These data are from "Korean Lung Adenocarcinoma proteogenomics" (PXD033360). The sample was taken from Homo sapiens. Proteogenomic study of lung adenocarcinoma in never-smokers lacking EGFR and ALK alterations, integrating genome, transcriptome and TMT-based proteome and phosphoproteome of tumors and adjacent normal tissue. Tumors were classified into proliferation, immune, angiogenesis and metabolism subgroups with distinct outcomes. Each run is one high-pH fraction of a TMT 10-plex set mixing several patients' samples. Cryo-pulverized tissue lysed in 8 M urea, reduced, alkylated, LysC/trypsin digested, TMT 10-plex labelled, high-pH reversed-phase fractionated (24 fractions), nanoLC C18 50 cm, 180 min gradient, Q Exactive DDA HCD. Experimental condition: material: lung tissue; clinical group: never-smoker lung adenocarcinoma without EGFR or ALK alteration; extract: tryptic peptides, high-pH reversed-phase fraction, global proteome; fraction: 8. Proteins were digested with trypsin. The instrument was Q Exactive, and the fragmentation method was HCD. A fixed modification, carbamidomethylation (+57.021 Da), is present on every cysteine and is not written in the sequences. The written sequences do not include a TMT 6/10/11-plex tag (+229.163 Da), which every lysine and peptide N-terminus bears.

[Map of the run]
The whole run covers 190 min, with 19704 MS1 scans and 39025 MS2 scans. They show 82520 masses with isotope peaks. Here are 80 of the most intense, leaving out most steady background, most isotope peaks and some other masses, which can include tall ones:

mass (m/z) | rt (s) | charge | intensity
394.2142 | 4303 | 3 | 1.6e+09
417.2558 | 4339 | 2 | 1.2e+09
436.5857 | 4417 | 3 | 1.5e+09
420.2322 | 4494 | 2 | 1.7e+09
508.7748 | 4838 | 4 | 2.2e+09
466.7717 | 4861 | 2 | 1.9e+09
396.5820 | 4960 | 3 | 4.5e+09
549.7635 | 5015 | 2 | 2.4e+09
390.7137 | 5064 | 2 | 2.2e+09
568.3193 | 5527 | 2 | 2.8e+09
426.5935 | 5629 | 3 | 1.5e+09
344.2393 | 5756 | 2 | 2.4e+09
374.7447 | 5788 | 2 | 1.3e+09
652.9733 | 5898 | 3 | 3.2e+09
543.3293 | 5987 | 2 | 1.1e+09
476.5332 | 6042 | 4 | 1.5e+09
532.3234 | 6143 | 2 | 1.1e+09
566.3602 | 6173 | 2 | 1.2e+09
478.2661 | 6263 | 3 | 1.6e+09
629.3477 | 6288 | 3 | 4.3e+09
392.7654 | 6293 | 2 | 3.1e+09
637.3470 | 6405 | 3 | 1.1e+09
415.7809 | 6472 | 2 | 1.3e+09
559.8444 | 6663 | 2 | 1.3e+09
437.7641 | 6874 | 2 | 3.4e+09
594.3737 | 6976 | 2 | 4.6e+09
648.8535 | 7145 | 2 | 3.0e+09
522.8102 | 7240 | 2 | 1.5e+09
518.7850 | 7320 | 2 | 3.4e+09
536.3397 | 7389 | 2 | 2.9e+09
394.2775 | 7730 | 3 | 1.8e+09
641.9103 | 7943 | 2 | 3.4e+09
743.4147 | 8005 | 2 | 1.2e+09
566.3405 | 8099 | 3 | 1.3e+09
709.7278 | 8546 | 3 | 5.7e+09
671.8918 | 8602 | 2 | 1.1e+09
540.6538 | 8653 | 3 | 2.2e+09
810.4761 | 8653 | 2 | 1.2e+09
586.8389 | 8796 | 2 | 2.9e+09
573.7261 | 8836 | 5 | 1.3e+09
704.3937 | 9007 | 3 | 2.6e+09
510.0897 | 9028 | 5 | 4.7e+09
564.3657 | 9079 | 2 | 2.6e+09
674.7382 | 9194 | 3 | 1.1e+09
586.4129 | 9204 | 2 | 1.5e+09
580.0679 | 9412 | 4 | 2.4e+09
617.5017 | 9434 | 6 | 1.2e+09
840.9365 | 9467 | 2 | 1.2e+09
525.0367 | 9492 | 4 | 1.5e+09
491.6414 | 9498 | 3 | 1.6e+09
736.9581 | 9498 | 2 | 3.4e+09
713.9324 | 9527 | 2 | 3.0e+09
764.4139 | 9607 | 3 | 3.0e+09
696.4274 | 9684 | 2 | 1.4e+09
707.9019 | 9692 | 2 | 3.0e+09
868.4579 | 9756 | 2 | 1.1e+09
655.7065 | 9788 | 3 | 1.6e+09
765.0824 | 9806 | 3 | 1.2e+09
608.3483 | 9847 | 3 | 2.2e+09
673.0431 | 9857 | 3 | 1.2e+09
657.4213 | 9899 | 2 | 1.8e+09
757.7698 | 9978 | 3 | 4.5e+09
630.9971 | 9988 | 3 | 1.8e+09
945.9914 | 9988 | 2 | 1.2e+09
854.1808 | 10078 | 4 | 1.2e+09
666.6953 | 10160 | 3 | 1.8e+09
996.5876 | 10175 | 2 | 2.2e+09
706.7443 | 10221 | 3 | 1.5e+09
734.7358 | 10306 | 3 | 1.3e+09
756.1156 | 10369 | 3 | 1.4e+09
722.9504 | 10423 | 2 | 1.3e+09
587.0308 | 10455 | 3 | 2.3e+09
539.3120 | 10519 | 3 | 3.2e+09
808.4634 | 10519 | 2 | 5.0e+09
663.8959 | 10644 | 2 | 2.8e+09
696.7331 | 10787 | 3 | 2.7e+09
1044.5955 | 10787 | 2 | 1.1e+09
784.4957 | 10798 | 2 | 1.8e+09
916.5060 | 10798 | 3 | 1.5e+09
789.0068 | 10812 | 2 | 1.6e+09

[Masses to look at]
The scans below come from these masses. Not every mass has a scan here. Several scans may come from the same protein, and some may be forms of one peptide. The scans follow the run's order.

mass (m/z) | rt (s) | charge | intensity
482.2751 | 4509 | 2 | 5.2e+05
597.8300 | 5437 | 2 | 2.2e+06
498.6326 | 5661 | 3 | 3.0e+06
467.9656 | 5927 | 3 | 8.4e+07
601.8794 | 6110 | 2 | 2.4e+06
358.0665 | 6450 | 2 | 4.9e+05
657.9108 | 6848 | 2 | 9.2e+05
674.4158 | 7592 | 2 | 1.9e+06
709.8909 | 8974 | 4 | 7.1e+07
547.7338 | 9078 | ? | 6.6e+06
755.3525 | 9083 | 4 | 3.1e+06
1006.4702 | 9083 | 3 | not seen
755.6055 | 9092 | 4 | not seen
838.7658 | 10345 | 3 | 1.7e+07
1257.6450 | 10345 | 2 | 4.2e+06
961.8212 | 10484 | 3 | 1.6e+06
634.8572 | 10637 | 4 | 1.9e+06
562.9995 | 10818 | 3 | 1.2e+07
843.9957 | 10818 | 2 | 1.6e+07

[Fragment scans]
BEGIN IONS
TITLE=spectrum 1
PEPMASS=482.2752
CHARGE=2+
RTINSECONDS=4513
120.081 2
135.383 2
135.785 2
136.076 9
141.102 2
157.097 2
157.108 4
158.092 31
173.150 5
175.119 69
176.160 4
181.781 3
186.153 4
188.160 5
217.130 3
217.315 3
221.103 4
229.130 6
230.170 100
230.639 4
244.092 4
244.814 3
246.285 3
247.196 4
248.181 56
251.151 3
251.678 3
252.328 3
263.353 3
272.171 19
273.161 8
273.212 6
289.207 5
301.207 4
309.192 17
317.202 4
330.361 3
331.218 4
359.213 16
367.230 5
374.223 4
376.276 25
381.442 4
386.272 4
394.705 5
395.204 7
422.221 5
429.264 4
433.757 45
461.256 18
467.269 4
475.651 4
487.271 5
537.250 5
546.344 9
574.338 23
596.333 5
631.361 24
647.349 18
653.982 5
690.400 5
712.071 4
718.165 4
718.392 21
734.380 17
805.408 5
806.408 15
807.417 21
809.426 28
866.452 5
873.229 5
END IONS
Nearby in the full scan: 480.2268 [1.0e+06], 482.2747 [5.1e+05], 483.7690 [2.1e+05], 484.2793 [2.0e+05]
Interpreted peaks: 157.108 = y1-H2O, 158.092 = y1-NH3, 175.119 = y1, 229.130 = y2-NH3, 230.170 = whole tag, 289.207 = a1, 317.202 = b1, 374.223 = b2, 461.256 = b3, 546.344 = a4, 574.338 = b4, 631.361 = b5, 647.349 = y7, 690.400 = a6, 718.392 = b6
Peptide call: SGSLGSAR 0.98

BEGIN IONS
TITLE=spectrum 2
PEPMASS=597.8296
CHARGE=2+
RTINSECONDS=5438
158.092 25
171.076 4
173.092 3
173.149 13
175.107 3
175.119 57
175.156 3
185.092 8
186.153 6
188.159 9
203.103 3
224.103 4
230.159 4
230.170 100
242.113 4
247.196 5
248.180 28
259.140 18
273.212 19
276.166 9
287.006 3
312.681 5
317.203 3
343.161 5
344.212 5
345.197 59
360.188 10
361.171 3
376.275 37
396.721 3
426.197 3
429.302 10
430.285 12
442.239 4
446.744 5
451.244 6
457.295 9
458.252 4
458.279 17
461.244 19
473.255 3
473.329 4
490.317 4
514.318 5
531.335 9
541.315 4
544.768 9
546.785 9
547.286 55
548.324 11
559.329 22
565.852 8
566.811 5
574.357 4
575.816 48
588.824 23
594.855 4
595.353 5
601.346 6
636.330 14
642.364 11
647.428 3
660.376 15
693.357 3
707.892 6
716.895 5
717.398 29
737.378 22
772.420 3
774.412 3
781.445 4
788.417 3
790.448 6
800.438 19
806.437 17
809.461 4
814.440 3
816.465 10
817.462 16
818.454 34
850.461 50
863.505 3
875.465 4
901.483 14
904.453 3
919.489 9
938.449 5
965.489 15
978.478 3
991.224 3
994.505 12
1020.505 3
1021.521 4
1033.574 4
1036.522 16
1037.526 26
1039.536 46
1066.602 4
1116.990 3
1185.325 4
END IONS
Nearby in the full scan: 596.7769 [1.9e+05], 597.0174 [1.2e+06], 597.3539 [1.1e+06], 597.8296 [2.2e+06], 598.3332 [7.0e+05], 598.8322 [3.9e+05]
Interpreted peaks: 158.092 = y1-NH3, 175.107 = internal-TT-CO, 175.119 = y1, 185.092 = internal-TT-H2O, 203.103 = internal-TT, 230.170 = whole tag, 259.140 = y2-NH3, 276.166 = y2, 317.203 = a1, 345.197 = b1, 360.188 = y3-NH3, 361.171 = internal-TTGT, 430.285 = a2, 458.279 = b2, 531.335 = a3, 541.315 = b3-H2O, 559.329 = b3, 588.824 = p-H2O^2, 636.330 = y6, 642.364 = b4-H2O, 660.376 = b4, 717.398 = b5, 737.378 = y7, 800.438 = b6-H2O, 850.461 = y8, 901.483 = b7-H2O, 919.489 = b7
Peptide call: DLTTGTTTR 0.99

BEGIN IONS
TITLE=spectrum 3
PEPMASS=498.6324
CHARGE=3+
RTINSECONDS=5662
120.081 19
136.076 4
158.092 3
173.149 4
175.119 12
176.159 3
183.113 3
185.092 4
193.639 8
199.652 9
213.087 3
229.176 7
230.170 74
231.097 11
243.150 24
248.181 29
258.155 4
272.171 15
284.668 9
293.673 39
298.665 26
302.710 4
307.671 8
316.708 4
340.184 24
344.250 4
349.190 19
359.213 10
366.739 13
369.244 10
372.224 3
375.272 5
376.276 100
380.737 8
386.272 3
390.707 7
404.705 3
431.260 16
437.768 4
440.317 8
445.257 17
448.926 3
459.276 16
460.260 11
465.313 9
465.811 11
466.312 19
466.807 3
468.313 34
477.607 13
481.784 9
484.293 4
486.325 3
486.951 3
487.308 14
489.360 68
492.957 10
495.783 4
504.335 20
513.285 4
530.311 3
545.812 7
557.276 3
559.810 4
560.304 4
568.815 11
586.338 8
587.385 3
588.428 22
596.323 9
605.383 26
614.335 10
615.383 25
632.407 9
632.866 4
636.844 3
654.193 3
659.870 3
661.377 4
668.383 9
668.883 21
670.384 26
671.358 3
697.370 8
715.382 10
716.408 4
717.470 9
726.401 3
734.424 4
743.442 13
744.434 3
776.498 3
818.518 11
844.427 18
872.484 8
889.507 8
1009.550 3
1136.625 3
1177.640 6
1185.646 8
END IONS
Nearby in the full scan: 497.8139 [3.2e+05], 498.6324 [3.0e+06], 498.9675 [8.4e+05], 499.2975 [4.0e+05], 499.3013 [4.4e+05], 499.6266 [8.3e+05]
Interpreted peaks: 120.081 = imm F, 193.639 = b1^2, 230.170 = whole tag, 316.708 = b3^2, 372.224 = b4-NH3^2, 376.276 = y1, 380.737 = b4^2, 386.272 = b1, 445.257 = b5^2, 468.313 = b2-NH3, 486.325 = y2-H2O, 487.308 = y2-NH3, 492.957 = p-NH3^3, 495.783 = b6^2, 504.335 = y2, 545.812 = y7-H2O^2, 559.810 = b7^2, 605.383 = y3, 615.383 = b3-NH3, 632.407 = b3, 716.408 = y4-H2O, 734.424 = y4, 743.442 = b4-NH3, 872.484 = b5-NH3, 889.507 = b5, 1009.550 = y6
Peptide call: RVFQETQK 0.99

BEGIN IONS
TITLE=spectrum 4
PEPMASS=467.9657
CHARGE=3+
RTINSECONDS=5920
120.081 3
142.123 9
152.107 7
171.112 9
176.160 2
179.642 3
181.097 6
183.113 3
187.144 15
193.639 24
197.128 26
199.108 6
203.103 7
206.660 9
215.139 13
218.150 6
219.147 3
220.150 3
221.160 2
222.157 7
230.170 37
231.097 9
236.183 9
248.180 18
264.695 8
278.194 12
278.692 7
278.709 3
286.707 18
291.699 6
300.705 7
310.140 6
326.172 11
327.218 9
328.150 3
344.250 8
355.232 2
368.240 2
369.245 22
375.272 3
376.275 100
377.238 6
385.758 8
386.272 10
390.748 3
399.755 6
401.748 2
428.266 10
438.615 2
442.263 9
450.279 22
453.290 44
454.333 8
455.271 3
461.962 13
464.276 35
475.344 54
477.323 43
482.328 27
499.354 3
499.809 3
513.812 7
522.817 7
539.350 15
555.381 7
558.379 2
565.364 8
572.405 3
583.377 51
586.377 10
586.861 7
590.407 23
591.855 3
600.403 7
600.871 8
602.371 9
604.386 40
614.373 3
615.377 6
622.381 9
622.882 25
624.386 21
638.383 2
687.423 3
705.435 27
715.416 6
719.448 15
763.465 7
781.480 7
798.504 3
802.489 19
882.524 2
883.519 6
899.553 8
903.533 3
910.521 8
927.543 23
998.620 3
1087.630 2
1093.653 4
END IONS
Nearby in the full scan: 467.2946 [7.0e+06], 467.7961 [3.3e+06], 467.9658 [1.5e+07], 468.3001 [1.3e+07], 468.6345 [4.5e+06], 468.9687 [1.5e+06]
Interpreted peaks: 171.112 = internal-TP-CO, 181.097 = internal-TP-H2O, 187.144 = internal-LT-CO, 193.639 = b1^2, 197.128 = internal-LT-H2O, 199.108 = internal-TP, 203.103 = internal-TE-CO, 215.139 = internal-LT, 230.170 = whole tag, 231.097 = internal-TE, 291.699 = b3-H2O^2, 300.705 = b3^2, 310.140 = internal-PTE-H2O, 328.150 = internal-PTE, 376.275 = y1, 386.272 = b1, 390.748 = b5-H2O^2, 399.755 = b5^2, 401.748 = y5^2, 455.271 = b6-H2O^2, 461.962 = p-H2O^3, 464.276 = b6^2, 475.344 = y2, 482.328 = b2-NH3, 499.354 = b2, 499.809 = y7-H2O^2, 513.812 = b7^2, 572.405 = a3, 583.377 = b3-NH3, 586.377 = y3-H2O, 600.403 = b3, 604.386 = y3, 687.423 = y4-H2O, 705.435 = y4, 781.480 = b5-NH3, 798.504 = b5, 802.489 = y5, 899.553 = a6, 903.533 = y6, 910.521 = b6-NH3, 927.543 = b6
Peptide call: RLTPTEVK 0.99

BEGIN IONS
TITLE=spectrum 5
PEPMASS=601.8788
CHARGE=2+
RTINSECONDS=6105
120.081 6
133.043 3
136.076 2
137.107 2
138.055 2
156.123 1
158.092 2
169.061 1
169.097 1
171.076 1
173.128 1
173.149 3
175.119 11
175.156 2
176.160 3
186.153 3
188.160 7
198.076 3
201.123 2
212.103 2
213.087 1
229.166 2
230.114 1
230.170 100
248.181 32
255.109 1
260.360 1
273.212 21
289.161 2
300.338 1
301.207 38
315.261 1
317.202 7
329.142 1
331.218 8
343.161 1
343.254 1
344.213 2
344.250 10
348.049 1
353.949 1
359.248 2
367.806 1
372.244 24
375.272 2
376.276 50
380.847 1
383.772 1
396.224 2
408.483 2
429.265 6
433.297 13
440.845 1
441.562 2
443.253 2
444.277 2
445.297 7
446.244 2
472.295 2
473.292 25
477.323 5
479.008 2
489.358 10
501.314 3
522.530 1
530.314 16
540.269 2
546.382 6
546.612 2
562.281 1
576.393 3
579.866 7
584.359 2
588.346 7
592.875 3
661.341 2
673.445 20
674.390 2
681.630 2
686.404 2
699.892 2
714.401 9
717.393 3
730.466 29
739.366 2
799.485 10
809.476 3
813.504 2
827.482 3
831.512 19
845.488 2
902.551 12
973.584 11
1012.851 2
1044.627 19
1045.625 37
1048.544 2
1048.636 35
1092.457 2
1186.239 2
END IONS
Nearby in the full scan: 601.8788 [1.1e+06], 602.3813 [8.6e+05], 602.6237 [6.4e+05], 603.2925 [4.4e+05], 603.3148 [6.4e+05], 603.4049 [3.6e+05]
Interpreted peaks: 173.128 = internal-SI-CO, 201.123 = internal-SI, 212.103 = internal-ATG-H2O, 230.114 = internal-ATG, 230.170 = whole tag, 273.212 = a1, 301.207 = b1, 343.161 = internal-TGPS, 344.250 = a2, 359.248 = y1-NH3, 372.244 = b2, 376.276 = y1, 445.297 = a3, 473.292 = b3, 489.358 = y2, 530.314 = b4, 576.393 = y3, 592.875 = p-H2O^2, 673.445 = y4, 686.404 = a6, 714.401 = b6, 730.466 = y5, 799.485 = a7, 809.476 = b7-H2O, 813.504 = y6-H2O, 827.482 = b7, 831.512 = y6, 902.551 = y7
Peptide call: AATGPSIK 0.99

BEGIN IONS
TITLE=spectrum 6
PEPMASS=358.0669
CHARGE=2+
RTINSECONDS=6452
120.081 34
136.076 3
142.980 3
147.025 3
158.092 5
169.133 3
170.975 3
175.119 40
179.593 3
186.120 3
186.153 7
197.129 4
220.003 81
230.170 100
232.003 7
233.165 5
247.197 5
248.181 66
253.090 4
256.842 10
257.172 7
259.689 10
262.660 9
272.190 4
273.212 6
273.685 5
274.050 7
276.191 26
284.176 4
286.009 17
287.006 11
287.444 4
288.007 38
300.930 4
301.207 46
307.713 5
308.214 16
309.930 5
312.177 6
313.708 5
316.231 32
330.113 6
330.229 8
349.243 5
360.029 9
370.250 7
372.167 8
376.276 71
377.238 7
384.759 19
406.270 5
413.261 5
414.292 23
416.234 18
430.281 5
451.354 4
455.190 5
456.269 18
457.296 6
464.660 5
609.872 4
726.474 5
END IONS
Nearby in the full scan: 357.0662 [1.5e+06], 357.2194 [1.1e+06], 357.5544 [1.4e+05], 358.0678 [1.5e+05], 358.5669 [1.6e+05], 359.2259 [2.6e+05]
Interpreted peaks: none
Peptide call: no peptide assigned

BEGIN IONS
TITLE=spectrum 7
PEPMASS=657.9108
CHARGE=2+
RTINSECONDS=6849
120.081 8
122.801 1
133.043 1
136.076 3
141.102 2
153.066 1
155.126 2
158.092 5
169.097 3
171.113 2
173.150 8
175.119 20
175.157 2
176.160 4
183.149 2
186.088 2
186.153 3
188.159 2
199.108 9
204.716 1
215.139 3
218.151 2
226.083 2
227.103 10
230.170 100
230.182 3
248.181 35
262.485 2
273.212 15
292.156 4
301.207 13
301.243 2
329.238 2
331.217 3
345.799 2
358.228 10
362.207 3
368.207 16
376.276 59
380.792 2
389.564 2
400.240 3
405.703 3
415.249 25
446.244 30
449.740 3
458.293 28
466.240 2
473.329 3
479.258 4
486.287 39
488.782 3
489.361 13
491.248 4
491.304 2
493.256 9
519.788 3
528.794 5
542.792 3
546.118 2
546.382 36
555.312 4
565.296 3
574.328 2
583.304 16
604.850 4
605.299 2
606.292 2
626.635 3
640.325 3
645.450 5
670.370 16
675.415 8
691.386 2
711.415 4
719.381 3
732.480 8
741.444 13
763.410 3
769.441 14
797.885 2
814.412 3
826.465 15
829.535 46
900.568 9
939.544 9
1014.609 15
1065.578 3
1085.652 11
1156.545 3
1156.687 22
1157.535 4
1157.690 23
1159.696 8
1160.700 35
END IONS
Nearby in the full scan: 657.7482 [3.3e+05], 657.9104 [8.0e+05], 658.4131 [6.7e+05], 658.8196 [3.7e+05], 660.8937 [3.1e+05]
Interpreted peaks: 186.088 = internal-GGA, 230.170 = whole tag, 273.212 = a1, 301.207 = b1, 358.228 = b2, 376.276 = y1, 415.249 = b3, 458.293 = a4, 486.287 = b4, 489.361 = y2, 546.382 = y3, 645.450 = y4, 670.370 = b6, 732.480 = y5, 741.444 = a7, 769.441 = b7, 826.465 = b8, 829.535 = y6, 900.568 = y7, 939.544 = b9, 1014.609 = y9
Peptide call: AGGAPSVGIK 0.99

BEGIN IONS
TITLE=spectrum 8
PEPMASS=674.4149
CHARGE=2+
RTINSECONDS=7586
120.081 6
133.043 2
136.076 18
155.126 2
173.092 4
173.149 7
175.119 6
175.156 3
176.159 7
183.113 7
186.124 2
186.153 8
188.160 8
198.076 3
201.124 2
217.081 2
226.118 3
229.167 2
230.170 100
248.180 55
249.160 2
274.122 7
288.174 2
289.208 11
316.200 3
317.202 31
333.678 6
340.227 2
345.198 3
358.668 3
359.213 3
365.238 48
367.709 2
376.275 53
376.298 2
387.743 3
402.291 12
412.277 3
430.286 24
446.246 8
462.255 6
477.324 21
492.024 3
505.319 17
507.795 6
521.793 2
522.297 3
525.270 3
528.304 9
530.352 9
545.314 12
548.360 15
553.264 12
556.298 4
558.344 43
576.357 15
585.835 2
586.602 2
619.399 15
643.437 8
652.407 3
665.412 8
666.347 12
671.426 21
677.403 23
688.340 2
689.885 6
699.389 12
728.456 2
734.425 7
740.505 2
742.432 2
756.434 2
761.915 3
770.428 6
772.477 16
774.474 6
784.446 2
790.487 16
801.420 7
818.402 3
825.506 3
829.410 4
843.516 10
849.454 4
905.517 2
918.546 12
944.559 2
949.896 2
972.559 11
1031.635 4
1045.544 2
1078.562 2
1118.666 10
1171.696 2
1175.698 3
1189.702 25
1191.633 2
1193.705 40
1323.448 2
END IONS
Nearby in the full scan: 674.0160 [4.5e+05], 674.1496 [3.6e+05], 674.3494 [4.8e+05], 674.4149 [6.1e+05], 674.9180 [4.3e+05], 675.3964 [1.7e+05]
Interpreted peaks: 230.170 = whole tag, 289.208 = a1, 317.202 = b1, 376.275 = y1, 402.291 = a2, 412.277 = b2-H2O, 430.286 = b2, 505.319 = y2, 530.352 = a3, 558.344 = b3, 576.357 = y3, 643.437 = a4, 665.412 = p-H2O^2, 671.426 = b4, 677.403 = y4, 772.477 = b5, 790.487 = y5, 825.506 = b6-H2O, 843.516 = b6, 918.546 = y6, 944.559 = a7, 972.559 = b7, 1031.635 = y7
Peptide call: SLQLTAEK 0.99

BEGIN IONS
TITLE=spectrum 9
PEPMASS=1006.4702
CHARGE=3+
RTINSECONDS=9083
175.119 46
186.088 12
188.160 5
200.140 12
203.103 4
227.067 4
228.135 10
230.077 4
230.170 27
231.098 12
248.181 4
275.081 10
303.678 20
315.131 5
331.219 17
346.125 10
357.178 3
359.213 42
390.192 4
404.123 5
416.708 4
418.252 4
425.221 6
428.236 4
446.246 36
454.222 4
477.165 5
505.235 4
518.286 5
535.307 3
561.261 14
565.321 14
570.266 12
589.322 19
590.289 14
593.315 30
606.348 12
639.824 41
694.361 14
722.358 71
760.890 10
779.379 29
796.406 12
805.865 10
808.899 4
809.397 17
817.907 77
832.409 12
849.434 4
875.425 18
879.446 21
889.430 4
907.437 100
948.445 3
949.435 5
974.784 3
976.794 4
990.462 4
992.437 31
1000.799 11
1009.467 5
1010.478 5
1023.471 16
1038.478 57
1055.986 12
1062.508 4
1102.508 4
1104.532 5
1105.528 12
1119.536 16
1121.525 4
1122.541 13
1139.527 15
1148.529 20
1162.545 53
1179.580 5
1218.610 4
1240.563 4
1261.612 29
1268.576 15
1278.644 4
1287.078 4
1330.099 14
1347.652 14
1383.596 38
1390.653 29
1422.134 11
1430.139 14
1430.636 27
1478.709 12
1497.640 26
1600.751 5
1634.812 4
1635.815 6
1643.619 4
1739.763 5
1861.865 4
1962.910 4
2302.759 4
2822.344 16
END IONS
Interpreted peaks: 175.119 = y1, 186.088 = internal-GQ, 200.140 = internal-NI-CO, 203.103 = internal-TE-CO, 228.135 = internal-NI, 230.077 = internal-DN, 230.170 = whole tag, 231.098 = internal-TE, 275.081 = internal-CN, 303.678 = y5^2, 315.131 = internal-EGQ, 331.219 = y2, 346.125 = internal-TED, 357.178 = internal-NIE, 359.213 = b1, 404.123 = internal-CNE, 416.708 = y7-NH3^2, 418.252 = a2, 425.221 = y7^2, 428.236 = b2-H2O, 446.246 = b2, 477.165 = internal-MTED, 505.235 = y8^2, 518.286 = y4-NH3, 535.307 = y4, 565.321 = a3, 589.322 = y5-NH3, 590.289 = y10^2, 593.315 = b3, 606.348 = y5, 639.824 = y11^2, 694.361 = a4, 722.358 = b4, 760.890 = y13^2, 779.379 = b5, 808.899 = y14-H2O^2, 809.397 = y14-NH3^2, 817.907 = y14^2, 832.409 = y7-NH3, 849.434 = y7, 875.425 = y15^2, 879.446 = a6, 889.430 = b6-H2O, 907.437 = b6, 990.462 = y17^2, 992.437 = y8-NH3, 1000.799 = p-NH3^3, 1009.467 = y8, 1010.478 = a7, 1038.478 = b7, 1055.986 = y18^2, 1104.532 = y9-H2O, 1105.528 = y9-NH3, 1121.525 = b8-H2O, 1122.541 = y9, 1139.527 = b8, 1148.529 = y20^2, 1162.545 = y10-NH3, 1179.580 = y10, 1261.612 = y11-NH3, 1268.576 = b9, 1278.644 = y11, 1330.099 = y23^2, 1383.596 = b10, 1390.653 = y12-NH3, 1422.134 = b23^2, 1497.640 = b11, 1634.812 = y14, 1635.815 = y14 isotope, 1739.763 = b13, 1861.865 = y16-NH3, 1962.910 = y17-NH3
Peptide call: ESFEGQMTEDNIEVGICNEAGFRR 0.99

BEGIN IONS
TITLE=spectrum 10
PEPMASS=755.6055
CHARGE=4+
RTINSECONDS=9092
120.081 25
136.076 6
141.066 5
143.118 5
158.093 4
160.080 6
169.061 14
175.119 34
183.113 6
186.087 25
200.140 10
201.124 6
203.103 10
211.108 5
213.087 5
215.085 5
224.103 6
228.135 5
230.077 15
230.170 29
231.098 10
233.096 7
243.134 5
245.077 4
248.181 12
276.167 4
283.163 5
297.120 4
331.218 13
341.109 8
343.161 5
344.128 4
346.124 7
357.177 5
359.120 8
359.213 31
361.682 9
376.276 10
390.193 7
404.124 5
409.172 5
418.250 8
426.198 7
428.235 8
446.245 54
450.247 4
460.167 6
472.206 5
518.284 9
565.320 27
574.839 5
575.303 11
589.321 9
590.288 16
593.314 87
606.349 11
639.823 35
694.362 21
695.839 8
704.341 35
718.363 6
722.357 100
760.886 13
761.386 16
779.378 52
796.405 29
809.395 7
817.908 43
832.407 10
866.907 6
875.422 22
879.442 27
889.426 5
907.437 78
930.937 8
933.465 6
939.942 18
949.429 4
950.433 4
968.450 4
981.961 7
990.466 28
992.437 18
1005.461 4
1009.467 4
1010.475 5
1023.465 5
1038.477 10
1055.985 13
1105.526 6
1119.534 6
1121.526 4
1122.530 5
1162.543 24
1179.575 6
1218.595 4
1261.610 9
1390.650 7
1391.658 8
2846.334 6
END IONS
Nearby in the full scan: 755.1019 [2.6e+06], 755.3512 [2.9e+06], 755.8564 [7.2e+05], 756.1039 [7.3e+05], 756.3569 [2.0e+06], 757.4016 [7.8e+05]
Interpreted peaks: 120.081 = imm F, 158.093 = y1-NH3, 175.119 = y1, 186.087 = internal-GQ, 200.140 = internal-NI-CO, 203.103 = internal-TE-CO, 213.087 = internal-TE-H2O, 215.085 = internal-MT-H2O, 228.135 = internal-NI, 230.077 = internal-DN, 230.170 = whole tag, 231.098 = internal-TE, 233.096 = internal-MT, 243.134 = internal-IE, 245.077 = internal-ED, 331.218 = y2, 341.109 = internal-EDN-H2O, 343.161 = internal-DNI, 346.124 = internal-TED, 357.177 = internal-NIE, 359.120 = internal-EDN, 359.213 = b1, 404.124 = internal-CNE, 418.250 = a2, 428.235 = b2-H2O, 446.245 = b2, 460.167 = internal-TEDN, 472.206 = internal-EDNI, 518.284 = y4-NH3, 565.320 = a3, 575.303 = b3-H2O, 589.321 = y5-NH3, 590.288 = y10^2, 593.314 = b3, 606.349 = y5, 639.823 = y11^2, 694.362 = a4, 704.341 = y12^2, 718.363 = y6-NH3, 722.357 = b4, 760.886 = y13^2, 761.386 = y13^2 isotope, 779.378 = b5, 809.395 = y14-NH3^2, 817.908 = y14^2, 832.407 = y7-NH3, 866.907 = y15-NH3^2, 875.422 = y15^2, 879.442 = a6, 889.426 = b6-H2O, 907.437 = b6, 930.937 = y16-H2O^2, 939.942 = y16^2, 981.961 = y17-NH3^2, 990.466 = y17^2, 992.437 = y8-NH3, 1009.467 = y8, 1010.475 = y8 isotope, 1038.477 = b7, 1055.985 = y18^2, 1105.526 = y9-NH3, 1162.543 = y10-NH3, 1179.575 = y10, 1261.610 = y11-NH3, 1390.650 = y12-NH3, 1391.658 = y12-NH3 isotope
Peptide call: ESFEGQMTEDNIEVGICNEAGFRR via the M+2 peak 0.99

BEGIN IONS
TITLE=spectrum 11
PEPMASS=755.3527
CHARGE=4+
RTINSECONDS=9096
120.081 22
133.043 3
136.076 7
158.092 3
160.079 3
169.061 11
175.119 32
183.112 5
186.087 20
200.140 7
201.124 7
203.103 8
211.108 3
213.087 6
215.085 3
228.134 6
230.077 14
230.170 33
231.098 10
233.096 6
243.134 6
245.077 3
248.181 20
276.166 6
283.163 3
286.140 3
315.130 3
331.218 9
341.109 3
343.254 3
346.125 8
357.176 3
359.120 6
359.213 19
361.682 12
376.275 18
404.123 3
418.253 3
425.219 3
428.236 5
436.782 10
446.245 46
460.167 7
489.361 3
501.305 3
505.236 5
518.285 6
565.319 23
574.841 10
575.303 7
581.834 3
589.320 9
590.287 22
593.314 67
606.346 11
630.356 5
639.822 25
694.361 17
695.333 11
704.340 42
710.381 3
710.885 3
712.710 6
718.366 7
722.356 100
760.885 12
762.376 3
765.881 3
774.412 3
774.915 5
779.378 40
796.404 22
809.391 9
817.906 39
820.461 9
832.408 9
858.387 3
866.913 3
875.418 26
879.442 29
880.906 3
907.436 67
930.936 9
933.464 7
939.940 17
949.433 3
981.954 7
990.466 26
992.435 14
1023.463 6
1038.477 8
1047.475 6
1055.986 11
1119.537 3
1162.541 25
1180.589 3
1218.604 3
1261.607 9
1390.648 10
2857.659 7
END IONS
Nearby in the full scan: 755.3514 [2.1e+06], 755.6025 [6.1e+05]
Interpreted peaks: 120.081 = imm F, 133.043 = imm C(cam), 158.092 = y1-NH3, 175.119 = y1, 186.087 = internal-GQ, 200.140 = internal-NI-CO, 203.103 = internal-TE-CO, 213.087 = internal-TE-H2O, 215.085 = internal-MT-H2O, 228.134 = internal-NI, 230.077 = internal-DN, 230.170 = whole tag, 231.098 = internal-TE, 233.096 = internal-MT, 243.134 = internal-IE, 245.077 = internal-ED, 286.140 = internal-EVG, 315.130 = internal-EGQ, 331.218 = y2, 341.109 = internal-EDN-H2O, 346.125 = internal-TED, 357.176 = internal-NIE, 359.120 = internal-EDN, 359.213 = b1, 404.123 = internal-CNE, 418.253 = a2, 425.219 = y7^2, 428.236 = b2-H2O, 446.245 = b2, 460.167 = internal-TEDN, 505.236 = y8^2, 518.285 = y4-NH3, 565.319 = a3, 575.303 = b3-H2O, 589.320 = y5-NH3, 590.287 = y10^2, 593.314 = b3, 606.346 = y5, 639.822 = y11^2, 694.361 = a4, 695.333 = y12-H2O^2, 704.340 = y12^2, 718.366 = y6-NH3, 722.356 = b4, 760.885 = y13^2, 779.378 = b5, 809.391 = y14-NH3^2, 817.906 = y14^2, 832.408 = y7-NH3, 866.913 = y15-NH3^2, 875.418 = y15^2, 879.442 = a6, 907.436 = b6, 930.936 = y16-H2O^2, 939.940 = y16^2, 981.954 = y17-NH3^2, 990.466 = y17^2, 992.435 = y8-NH3, 1038.477 = b7, 1047.475 = y18-NH3^2, 1055.986 = y18^2, 1162.541 = y10-NH3, 1261.607 = y11-NH3, 1390.648 = y12-NH3
Peptide call: ESFEGQMTEDNIEVGICNEAGFRR via the M+1 peak 0.99

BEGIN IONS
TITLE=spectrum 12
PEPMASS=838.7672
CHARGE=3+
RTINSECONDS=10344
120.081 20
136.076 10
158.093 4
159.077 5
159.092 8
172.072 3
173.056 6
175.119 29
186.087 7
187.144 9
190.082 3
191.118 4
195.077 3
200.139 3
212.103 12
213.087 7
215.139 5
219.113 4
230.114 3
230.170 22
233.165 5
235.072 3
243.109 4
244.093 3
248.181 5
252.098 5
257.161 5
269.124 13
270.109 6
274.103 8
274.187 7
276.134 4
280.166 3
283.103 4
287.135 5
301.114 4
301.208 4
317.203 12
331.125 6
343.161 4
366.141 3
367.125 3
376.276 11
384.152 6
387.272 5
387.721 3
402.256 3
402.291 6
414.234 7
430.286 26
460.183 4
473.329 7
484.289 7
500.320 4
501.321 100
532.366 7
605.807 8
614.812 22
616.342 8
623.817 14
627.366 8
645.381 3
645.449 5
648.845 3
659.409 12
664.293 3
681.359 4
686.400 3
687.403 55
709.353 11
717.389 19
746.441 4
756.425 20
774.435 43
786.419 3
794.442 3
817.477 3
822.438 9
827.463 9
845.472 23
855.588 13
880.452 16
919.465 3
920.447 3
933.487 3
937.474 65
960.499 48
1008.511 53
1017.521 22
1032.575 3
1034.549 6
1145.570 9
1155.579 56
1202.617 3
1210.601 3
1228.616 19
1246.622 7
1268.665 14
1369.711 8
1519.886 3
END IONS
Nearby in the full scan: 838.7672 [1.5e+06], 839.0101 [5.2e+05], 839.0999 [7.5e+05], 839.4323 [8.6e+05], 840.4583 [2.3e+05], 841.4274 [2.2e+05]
Interpreted peaks: 120.081 = imm F, 136.076 = imm Y, 158.093 = y1-NH3, 159.077 = internal-SA, 159.092 = imm W, 173.056 = internal-DG, 175.119 = y1, 186.087 = internal-GQ, 187.144 = internal-TL-CO, 191.118 = internal-FA-CO, 212.103 = internal-QT-H2O, 215.139 = internal-TL, 219.113 = internal-FA, 230.114 = internal-QT, 230.170 = whole tag, 244.093 = internal-ADG, 257.161 = y2-NH3, 269.124 = internal-GQT-H2O, 274.103 = internal-SAD, 274.187 = y2, 276.134 = internal-FAG, 287.135 = internal-GQT, 301.114 = internal-DGQ, 317.203 = b1, 331.125 = internal-TDN, 343.161 = internal-DNL, 387.272 = y3, 402.291 = a2, 430.286 = b2, 460.183 = internal-WSAD, 473.329 = a3, 484.289 = y4-NH3, 501.321 = b3, 616.342 = y5, 659.409 = a4, 687.403 = b4, 717.389 = y6, 746.441 = a5, 756.425 = b5-H2O, 774.435 = b5, 817.477 = a6, 827.463 = b6-H2O, 845.472 = b6, 880.452 = y7, 919.465 = y8-H2O, 920.447 = y8-NH3, 937.474 = y8, 960.499 = b7, 1008.511 = y9, 1017.521 = b8, 1145.570 = b9, 1155.579 = y10, 1228.616 = b10-H2O, 1246.622 = b10, 1268.665 = y11, 1369.711 = y12
Peptide call: SLAWSADGQTLFAGYTDNLVR 0.99

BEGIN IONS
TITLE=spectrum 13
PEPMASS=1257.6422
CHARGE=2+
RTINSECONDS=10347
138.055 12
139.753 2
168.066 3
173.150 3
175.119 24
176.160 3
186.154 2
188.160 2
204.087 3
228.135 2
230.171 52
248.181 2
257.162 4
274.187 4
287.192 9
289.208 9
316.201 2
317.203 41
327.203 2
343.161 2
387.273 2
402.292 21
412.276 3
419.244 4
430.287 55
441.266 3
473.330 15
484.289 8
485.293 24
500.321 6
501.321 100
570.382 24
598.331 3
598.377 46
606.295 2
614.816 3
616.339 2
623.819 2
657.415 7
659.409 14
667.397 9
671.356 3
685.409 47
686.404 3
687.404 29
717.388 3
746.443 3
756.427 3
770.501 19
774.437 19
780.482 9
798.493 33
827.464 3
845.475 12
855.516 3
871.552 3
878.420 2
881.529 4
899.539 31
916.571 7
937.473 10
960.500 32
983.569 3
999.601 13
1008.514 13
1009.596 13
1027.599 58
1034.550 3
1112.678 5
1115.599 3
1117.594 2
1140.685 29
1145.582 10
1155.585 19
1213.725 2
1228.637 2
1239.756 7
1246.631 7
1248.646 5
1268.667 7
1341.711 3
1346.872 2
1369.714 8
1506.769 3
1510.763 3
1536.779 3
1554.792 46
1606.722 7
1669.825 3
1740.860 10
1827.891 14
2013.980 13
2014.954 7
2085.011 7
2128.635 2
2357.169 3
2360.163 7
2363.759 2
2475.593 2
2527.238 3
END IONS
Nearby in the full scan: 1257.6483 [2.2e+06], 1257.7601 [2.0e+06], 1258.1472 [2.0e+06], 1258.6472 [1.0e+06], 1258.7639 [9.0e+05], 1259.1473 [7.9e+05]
The same neutral mass as scan 12, in a different charge state and at about the same time. Recurring here: that scan's y3, y5, y6, y8, y9, y10, y11 and y12.
Interpreted peaks: 175.119 = y1, 228.135 = internal-NL, 230.171 = whole tag, 257.162 = y2-NH3, 274.187 = y2, 289.208 = a1, 317.203 = b1, 327.203 = internal-NLV, 343.161 = internal-DNL, 387.273 = y3, 402.292 = a2, 412.276 = b2-H2O, 430.287 = b2, 473.330 = a3, 484.289 = y4-NH3, 501.321 = b3, 598.331 = y5-H2O, 616.339 = y5, 659.409 = a4, 687.404 = b4, 717.388 = y6, 746.443 = a5, 756.427 = b5-H2O, 774.437 = b5, 827.464 = b6-H2O, 845.475 = b6, 937.473 = y8, 960.500 = b7, 1008.514 = y9, 1145.582 = b9, 1155.585 = y10, 1246.631 = b10, 1248.646 = p-H2O^2, 1268.667 = y11, 1341.711 = b11-H2O, 1369.714 = y12, 1506.769 = b12, 1536.779 = y14-H2O, 1554.792 = y14, 1669.825 = y15, 1740.860 = y16, 1827.891 = y17, 2013.980 = b17, 2085.011 = y19
Peptide call: SLAWSADGQTLFAGYTDNLVR 0.99

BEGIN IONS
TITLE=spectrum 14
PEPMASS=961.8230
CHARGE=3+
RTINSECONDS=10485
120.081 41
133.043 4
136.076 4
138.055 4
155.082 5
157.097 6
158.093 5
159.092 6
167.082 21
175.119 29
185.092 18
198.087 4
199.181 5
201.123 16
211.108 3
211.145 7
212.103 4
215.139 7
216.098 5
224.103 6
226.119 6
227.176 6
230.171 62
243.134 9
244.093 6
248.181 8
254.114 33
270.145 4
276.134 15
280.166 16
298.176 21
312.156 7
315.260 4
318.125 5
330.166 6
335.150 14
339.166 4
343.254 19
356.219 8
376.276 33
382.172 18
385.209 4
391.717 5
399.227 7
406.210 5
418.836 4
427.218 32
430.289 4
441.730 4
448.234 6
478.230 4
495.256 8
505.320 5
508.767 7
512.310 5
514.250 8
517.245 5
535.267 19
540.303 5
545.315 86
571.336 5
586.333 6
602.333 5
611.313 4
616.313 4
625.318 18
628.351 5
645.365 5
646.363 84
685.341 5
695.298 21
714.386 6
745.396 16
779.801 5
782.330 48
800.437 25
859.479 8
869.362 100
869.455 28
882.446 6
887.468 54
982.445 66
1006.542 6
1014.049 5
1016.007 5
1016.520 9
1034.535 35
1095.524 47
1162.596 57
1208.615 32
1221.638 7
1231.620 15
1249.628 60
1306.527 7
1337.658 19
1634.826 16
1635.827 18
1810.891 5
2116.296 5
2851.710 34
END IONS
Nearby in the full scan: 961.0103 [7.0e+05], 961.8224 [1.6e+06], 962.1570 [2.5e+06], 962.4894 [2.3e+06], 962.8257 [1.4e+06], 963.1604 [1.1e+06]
Interpreted peaks: 120.081 = imm F, 133.043 = imm C(cam), 155.082 = internal-PG, 157.097 = internal-SP-CO, 158.093 = y1-NH3, 167.082 = internal-SP-H2O, 175.119 = y1, 185.092 = internal-SP, 198.087 = internal-QS-H2O, 199.181 = internal-IL-CO, 201.123 = internal-SL, 215.139 = internal-LE-CO, 216.098 = internal-QS, 227.176 = internal-IL, 230.171 = whole tag, 243.134 = internal-LE, 276.134 = internal-FQ, 280.166 = internal-PSL-H2O, 298.176 = internal-PSL, 312.156 = internal-SLE-H2O, 315.260 = a1, 318.125 = y2-NH3, 330.166 = internal-SLE, 335.150 = y2, 343.254 = b1, 356.219 = internal-LEI, 385.209 = internal-SPSL, 427.218 = internal-PSLE, 430.289 = b2, 448.234 = y3, 517.245 = internal-PGSFQ, 535.267 = y4, 540.303 = internal-PSLEI, 545.315 = b3, 628.351 = b4-H2O, 646.363 = b4, 695.298 = y5, 782.330 = y6, 800.437 = b6, 859.479 = a7, 869.362 = y7, 869.455 = b7-H2O, 887.468 = b7, 982.445 = y8, 1006.542 = a8, 1016.520 = b8-H2O, 1034.535 = b8, 1095.524 = y9, 1162.596 = b9, 1208.615 = y10, 1221.638 = a10, 1231.620 = b10-H2O, 1249.628 = b10, 1337.658 = y11, 1634.826 = y14, 1635.827 = y14 isotope
Peptide call: LSDTPGSFQSPSLEILLSSCSLCR 0.99

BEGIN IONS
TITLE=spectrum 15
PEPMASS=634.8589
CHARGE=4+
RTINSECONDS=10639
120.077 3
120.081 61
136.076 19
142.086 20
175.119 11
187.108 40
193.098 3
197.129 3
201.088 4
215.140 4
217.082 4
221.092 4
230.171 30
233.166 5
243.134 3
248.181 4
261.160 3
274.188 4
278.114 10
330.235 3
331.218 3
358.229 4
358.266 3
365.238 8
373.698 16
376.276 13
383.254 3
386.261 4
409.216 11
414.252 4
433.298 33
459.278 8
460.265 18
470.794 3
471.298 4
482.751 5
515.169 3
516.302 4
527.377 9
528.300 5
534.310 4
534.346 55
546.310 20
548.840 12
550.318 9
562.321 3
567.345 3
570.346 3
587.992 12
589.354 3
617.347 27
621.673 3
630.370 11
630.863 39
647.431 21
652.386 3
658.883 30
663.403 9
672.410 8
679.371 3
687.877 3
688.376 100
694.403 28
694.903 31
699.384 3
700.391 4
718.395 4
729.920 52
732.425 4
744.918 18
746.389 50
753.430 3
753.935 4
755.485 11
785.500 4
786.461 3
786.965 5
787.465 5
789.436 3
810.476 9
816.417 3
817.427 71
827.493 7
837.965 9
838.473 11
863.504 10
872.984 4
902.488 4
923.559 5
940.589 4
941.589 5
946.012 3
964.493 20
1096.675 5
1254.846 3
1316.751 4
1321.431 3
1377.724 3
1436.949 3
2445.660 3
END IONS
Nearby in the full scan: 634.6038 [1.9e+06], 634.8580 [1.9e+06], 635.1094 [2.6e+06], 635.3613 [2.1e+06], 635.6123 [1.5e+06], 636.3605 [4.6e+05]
Interpreted peaks: 120.081 = imm F, 136.076 = imm Y, 175.119 = y1, 230.171 = whole tag, 278.114 = internal-GYG, 330.235 = a2, 358.229 = b2, 459.278 = b3, 528.300 = b4-H2O, 546.310 = b4, 589.354 = a5, 617.347 = b5, 718.395 = a6, 746.389 = b6, 789.436 = a7, 817.427 = b7, 964.493 = b8
Peptide call: GATSAEAFLAAGYGVLFLYRAR via the M+3 peak 0.85

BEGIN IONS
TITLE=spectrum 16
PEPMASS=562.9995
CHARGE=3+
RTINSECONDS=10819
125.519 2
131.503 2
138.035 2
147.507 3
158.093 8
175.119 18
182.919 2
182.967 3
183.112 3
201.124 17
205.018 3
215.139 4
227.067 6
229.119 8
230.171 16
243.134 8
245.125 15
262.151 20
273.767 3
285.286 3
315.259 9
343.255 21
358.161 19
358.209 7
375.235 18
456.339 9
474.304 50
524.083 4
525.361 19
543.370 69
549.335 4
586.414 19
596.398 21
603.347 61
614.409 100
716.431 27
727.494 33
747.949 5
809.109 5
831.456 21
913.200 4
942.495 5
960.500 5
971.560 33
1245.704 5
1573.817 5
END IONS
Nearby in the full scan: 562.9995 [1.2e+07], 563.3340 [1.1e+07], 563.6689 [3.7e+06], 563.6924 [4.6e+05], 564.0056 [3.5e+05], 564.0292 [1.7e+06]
Interpreted peaks: 158.093 = y1-NH3, 175.119 = y1, 183.112 = internal-LS-H2O, 201.124 = internal-LS, 215.139 = internal-LE-CO, 229.119 = internal-DL, 230.171 = whole tag, 243.134 = internal-LE, 245.125 = y2-NH3, 262.151 = y2, 315.259 = a1, 343.255 = b1, 358.161 = internal-LED, 358.209 = y3-NH3, 375.235 = y3, 456.339 = b2, 474.304 = y4, 525.361 = b3-H2O, 543.370 = b3, 586.414 = a4, 596.398 = b4-H2O, 603.347 = y5, 614.409 = b4, 716.431 = y6, 727.494 = b5, 831.456 = y7, 942.495 = y8-H2O, 960.500 = y8, 971.560 = b7
Peptide call: LLSALEDLEVLSR 0.99

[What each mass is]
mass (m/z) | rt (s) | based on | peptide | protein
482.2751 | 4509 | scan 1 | SGSLGSAR | DENND4B
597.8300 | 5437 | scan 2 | DLTTGTTTR | RACK1
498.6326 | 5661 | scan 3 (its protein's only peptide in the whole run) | RVFQETQK | MRPS15 (rests on one peptide)
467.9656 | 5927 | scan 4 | RLTPTEVK | PSMA2
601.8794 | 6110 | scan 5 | AATGPSIK | RACK1
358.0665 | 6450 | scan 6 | unlabelled | -
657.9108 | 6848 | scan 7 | AGGAPSVGIK | PSMA2
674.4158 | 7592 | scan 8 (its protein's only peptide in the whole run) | SLQLTAEK | PRDX6 (rests on one peptide)
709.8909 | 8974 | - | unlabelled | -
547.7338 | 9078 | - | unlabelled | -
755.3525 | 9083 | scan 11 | ESFEGQMTEDNIEVGICNEAGFRR via the M+1 peak | PSMA2
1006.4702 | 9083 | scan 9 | ESFEGQMTEDNIEVGICNEAGFRR | PSMA2
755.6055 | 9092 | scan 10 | ESFEGQMTEDNIEVGICNEAGFRR via the M+2 peak | PSMA2
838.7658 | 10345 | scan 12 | SLAWSADGQTLFAGYTDNLVR | RACK1
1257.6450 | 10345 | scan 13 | SLAWSADGQTLFAGYTDNLVR | RACK1
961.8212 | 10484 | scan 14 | LSDTPGSFQSPSLEILLSSCSLCR | DENND4B
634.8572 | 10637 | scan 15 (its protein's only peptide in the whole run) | GATSAEAFLAAGYGVLFLYRAR via the M+3 peak | PPCS (rests on one peptide)
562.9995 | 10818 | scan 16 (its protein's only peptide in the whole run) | LLSALEDLEVLSR | MED4 (rests on one peptide)
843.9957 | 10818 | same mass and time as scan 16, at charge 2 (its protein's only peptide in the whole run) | LLSALEDLEVLSR | MED4 (rests on one peptide)

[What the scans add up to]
- Scans 1 and 14: 2 peptides of DENN domain-containing protein 4B (DENND4B, O75064). These scans cover residues 961-968 and 1138-1161 of its 1496 residues.
- Scans 2, 5, 12 and 13: 3 peptides of Small ribosomal subunit protein RACK1 (RACK1, P63244). These scans cover residues 91-99, 250-257 and 288-308 of its 317 residues.
- Scans 4, 7, 9, 10 and 11: 3 peptides of Proteasome subunit alpha type-2 (PSMA2, P25787). These scans cover residues 30-39 and 197-227 of its 234 residues.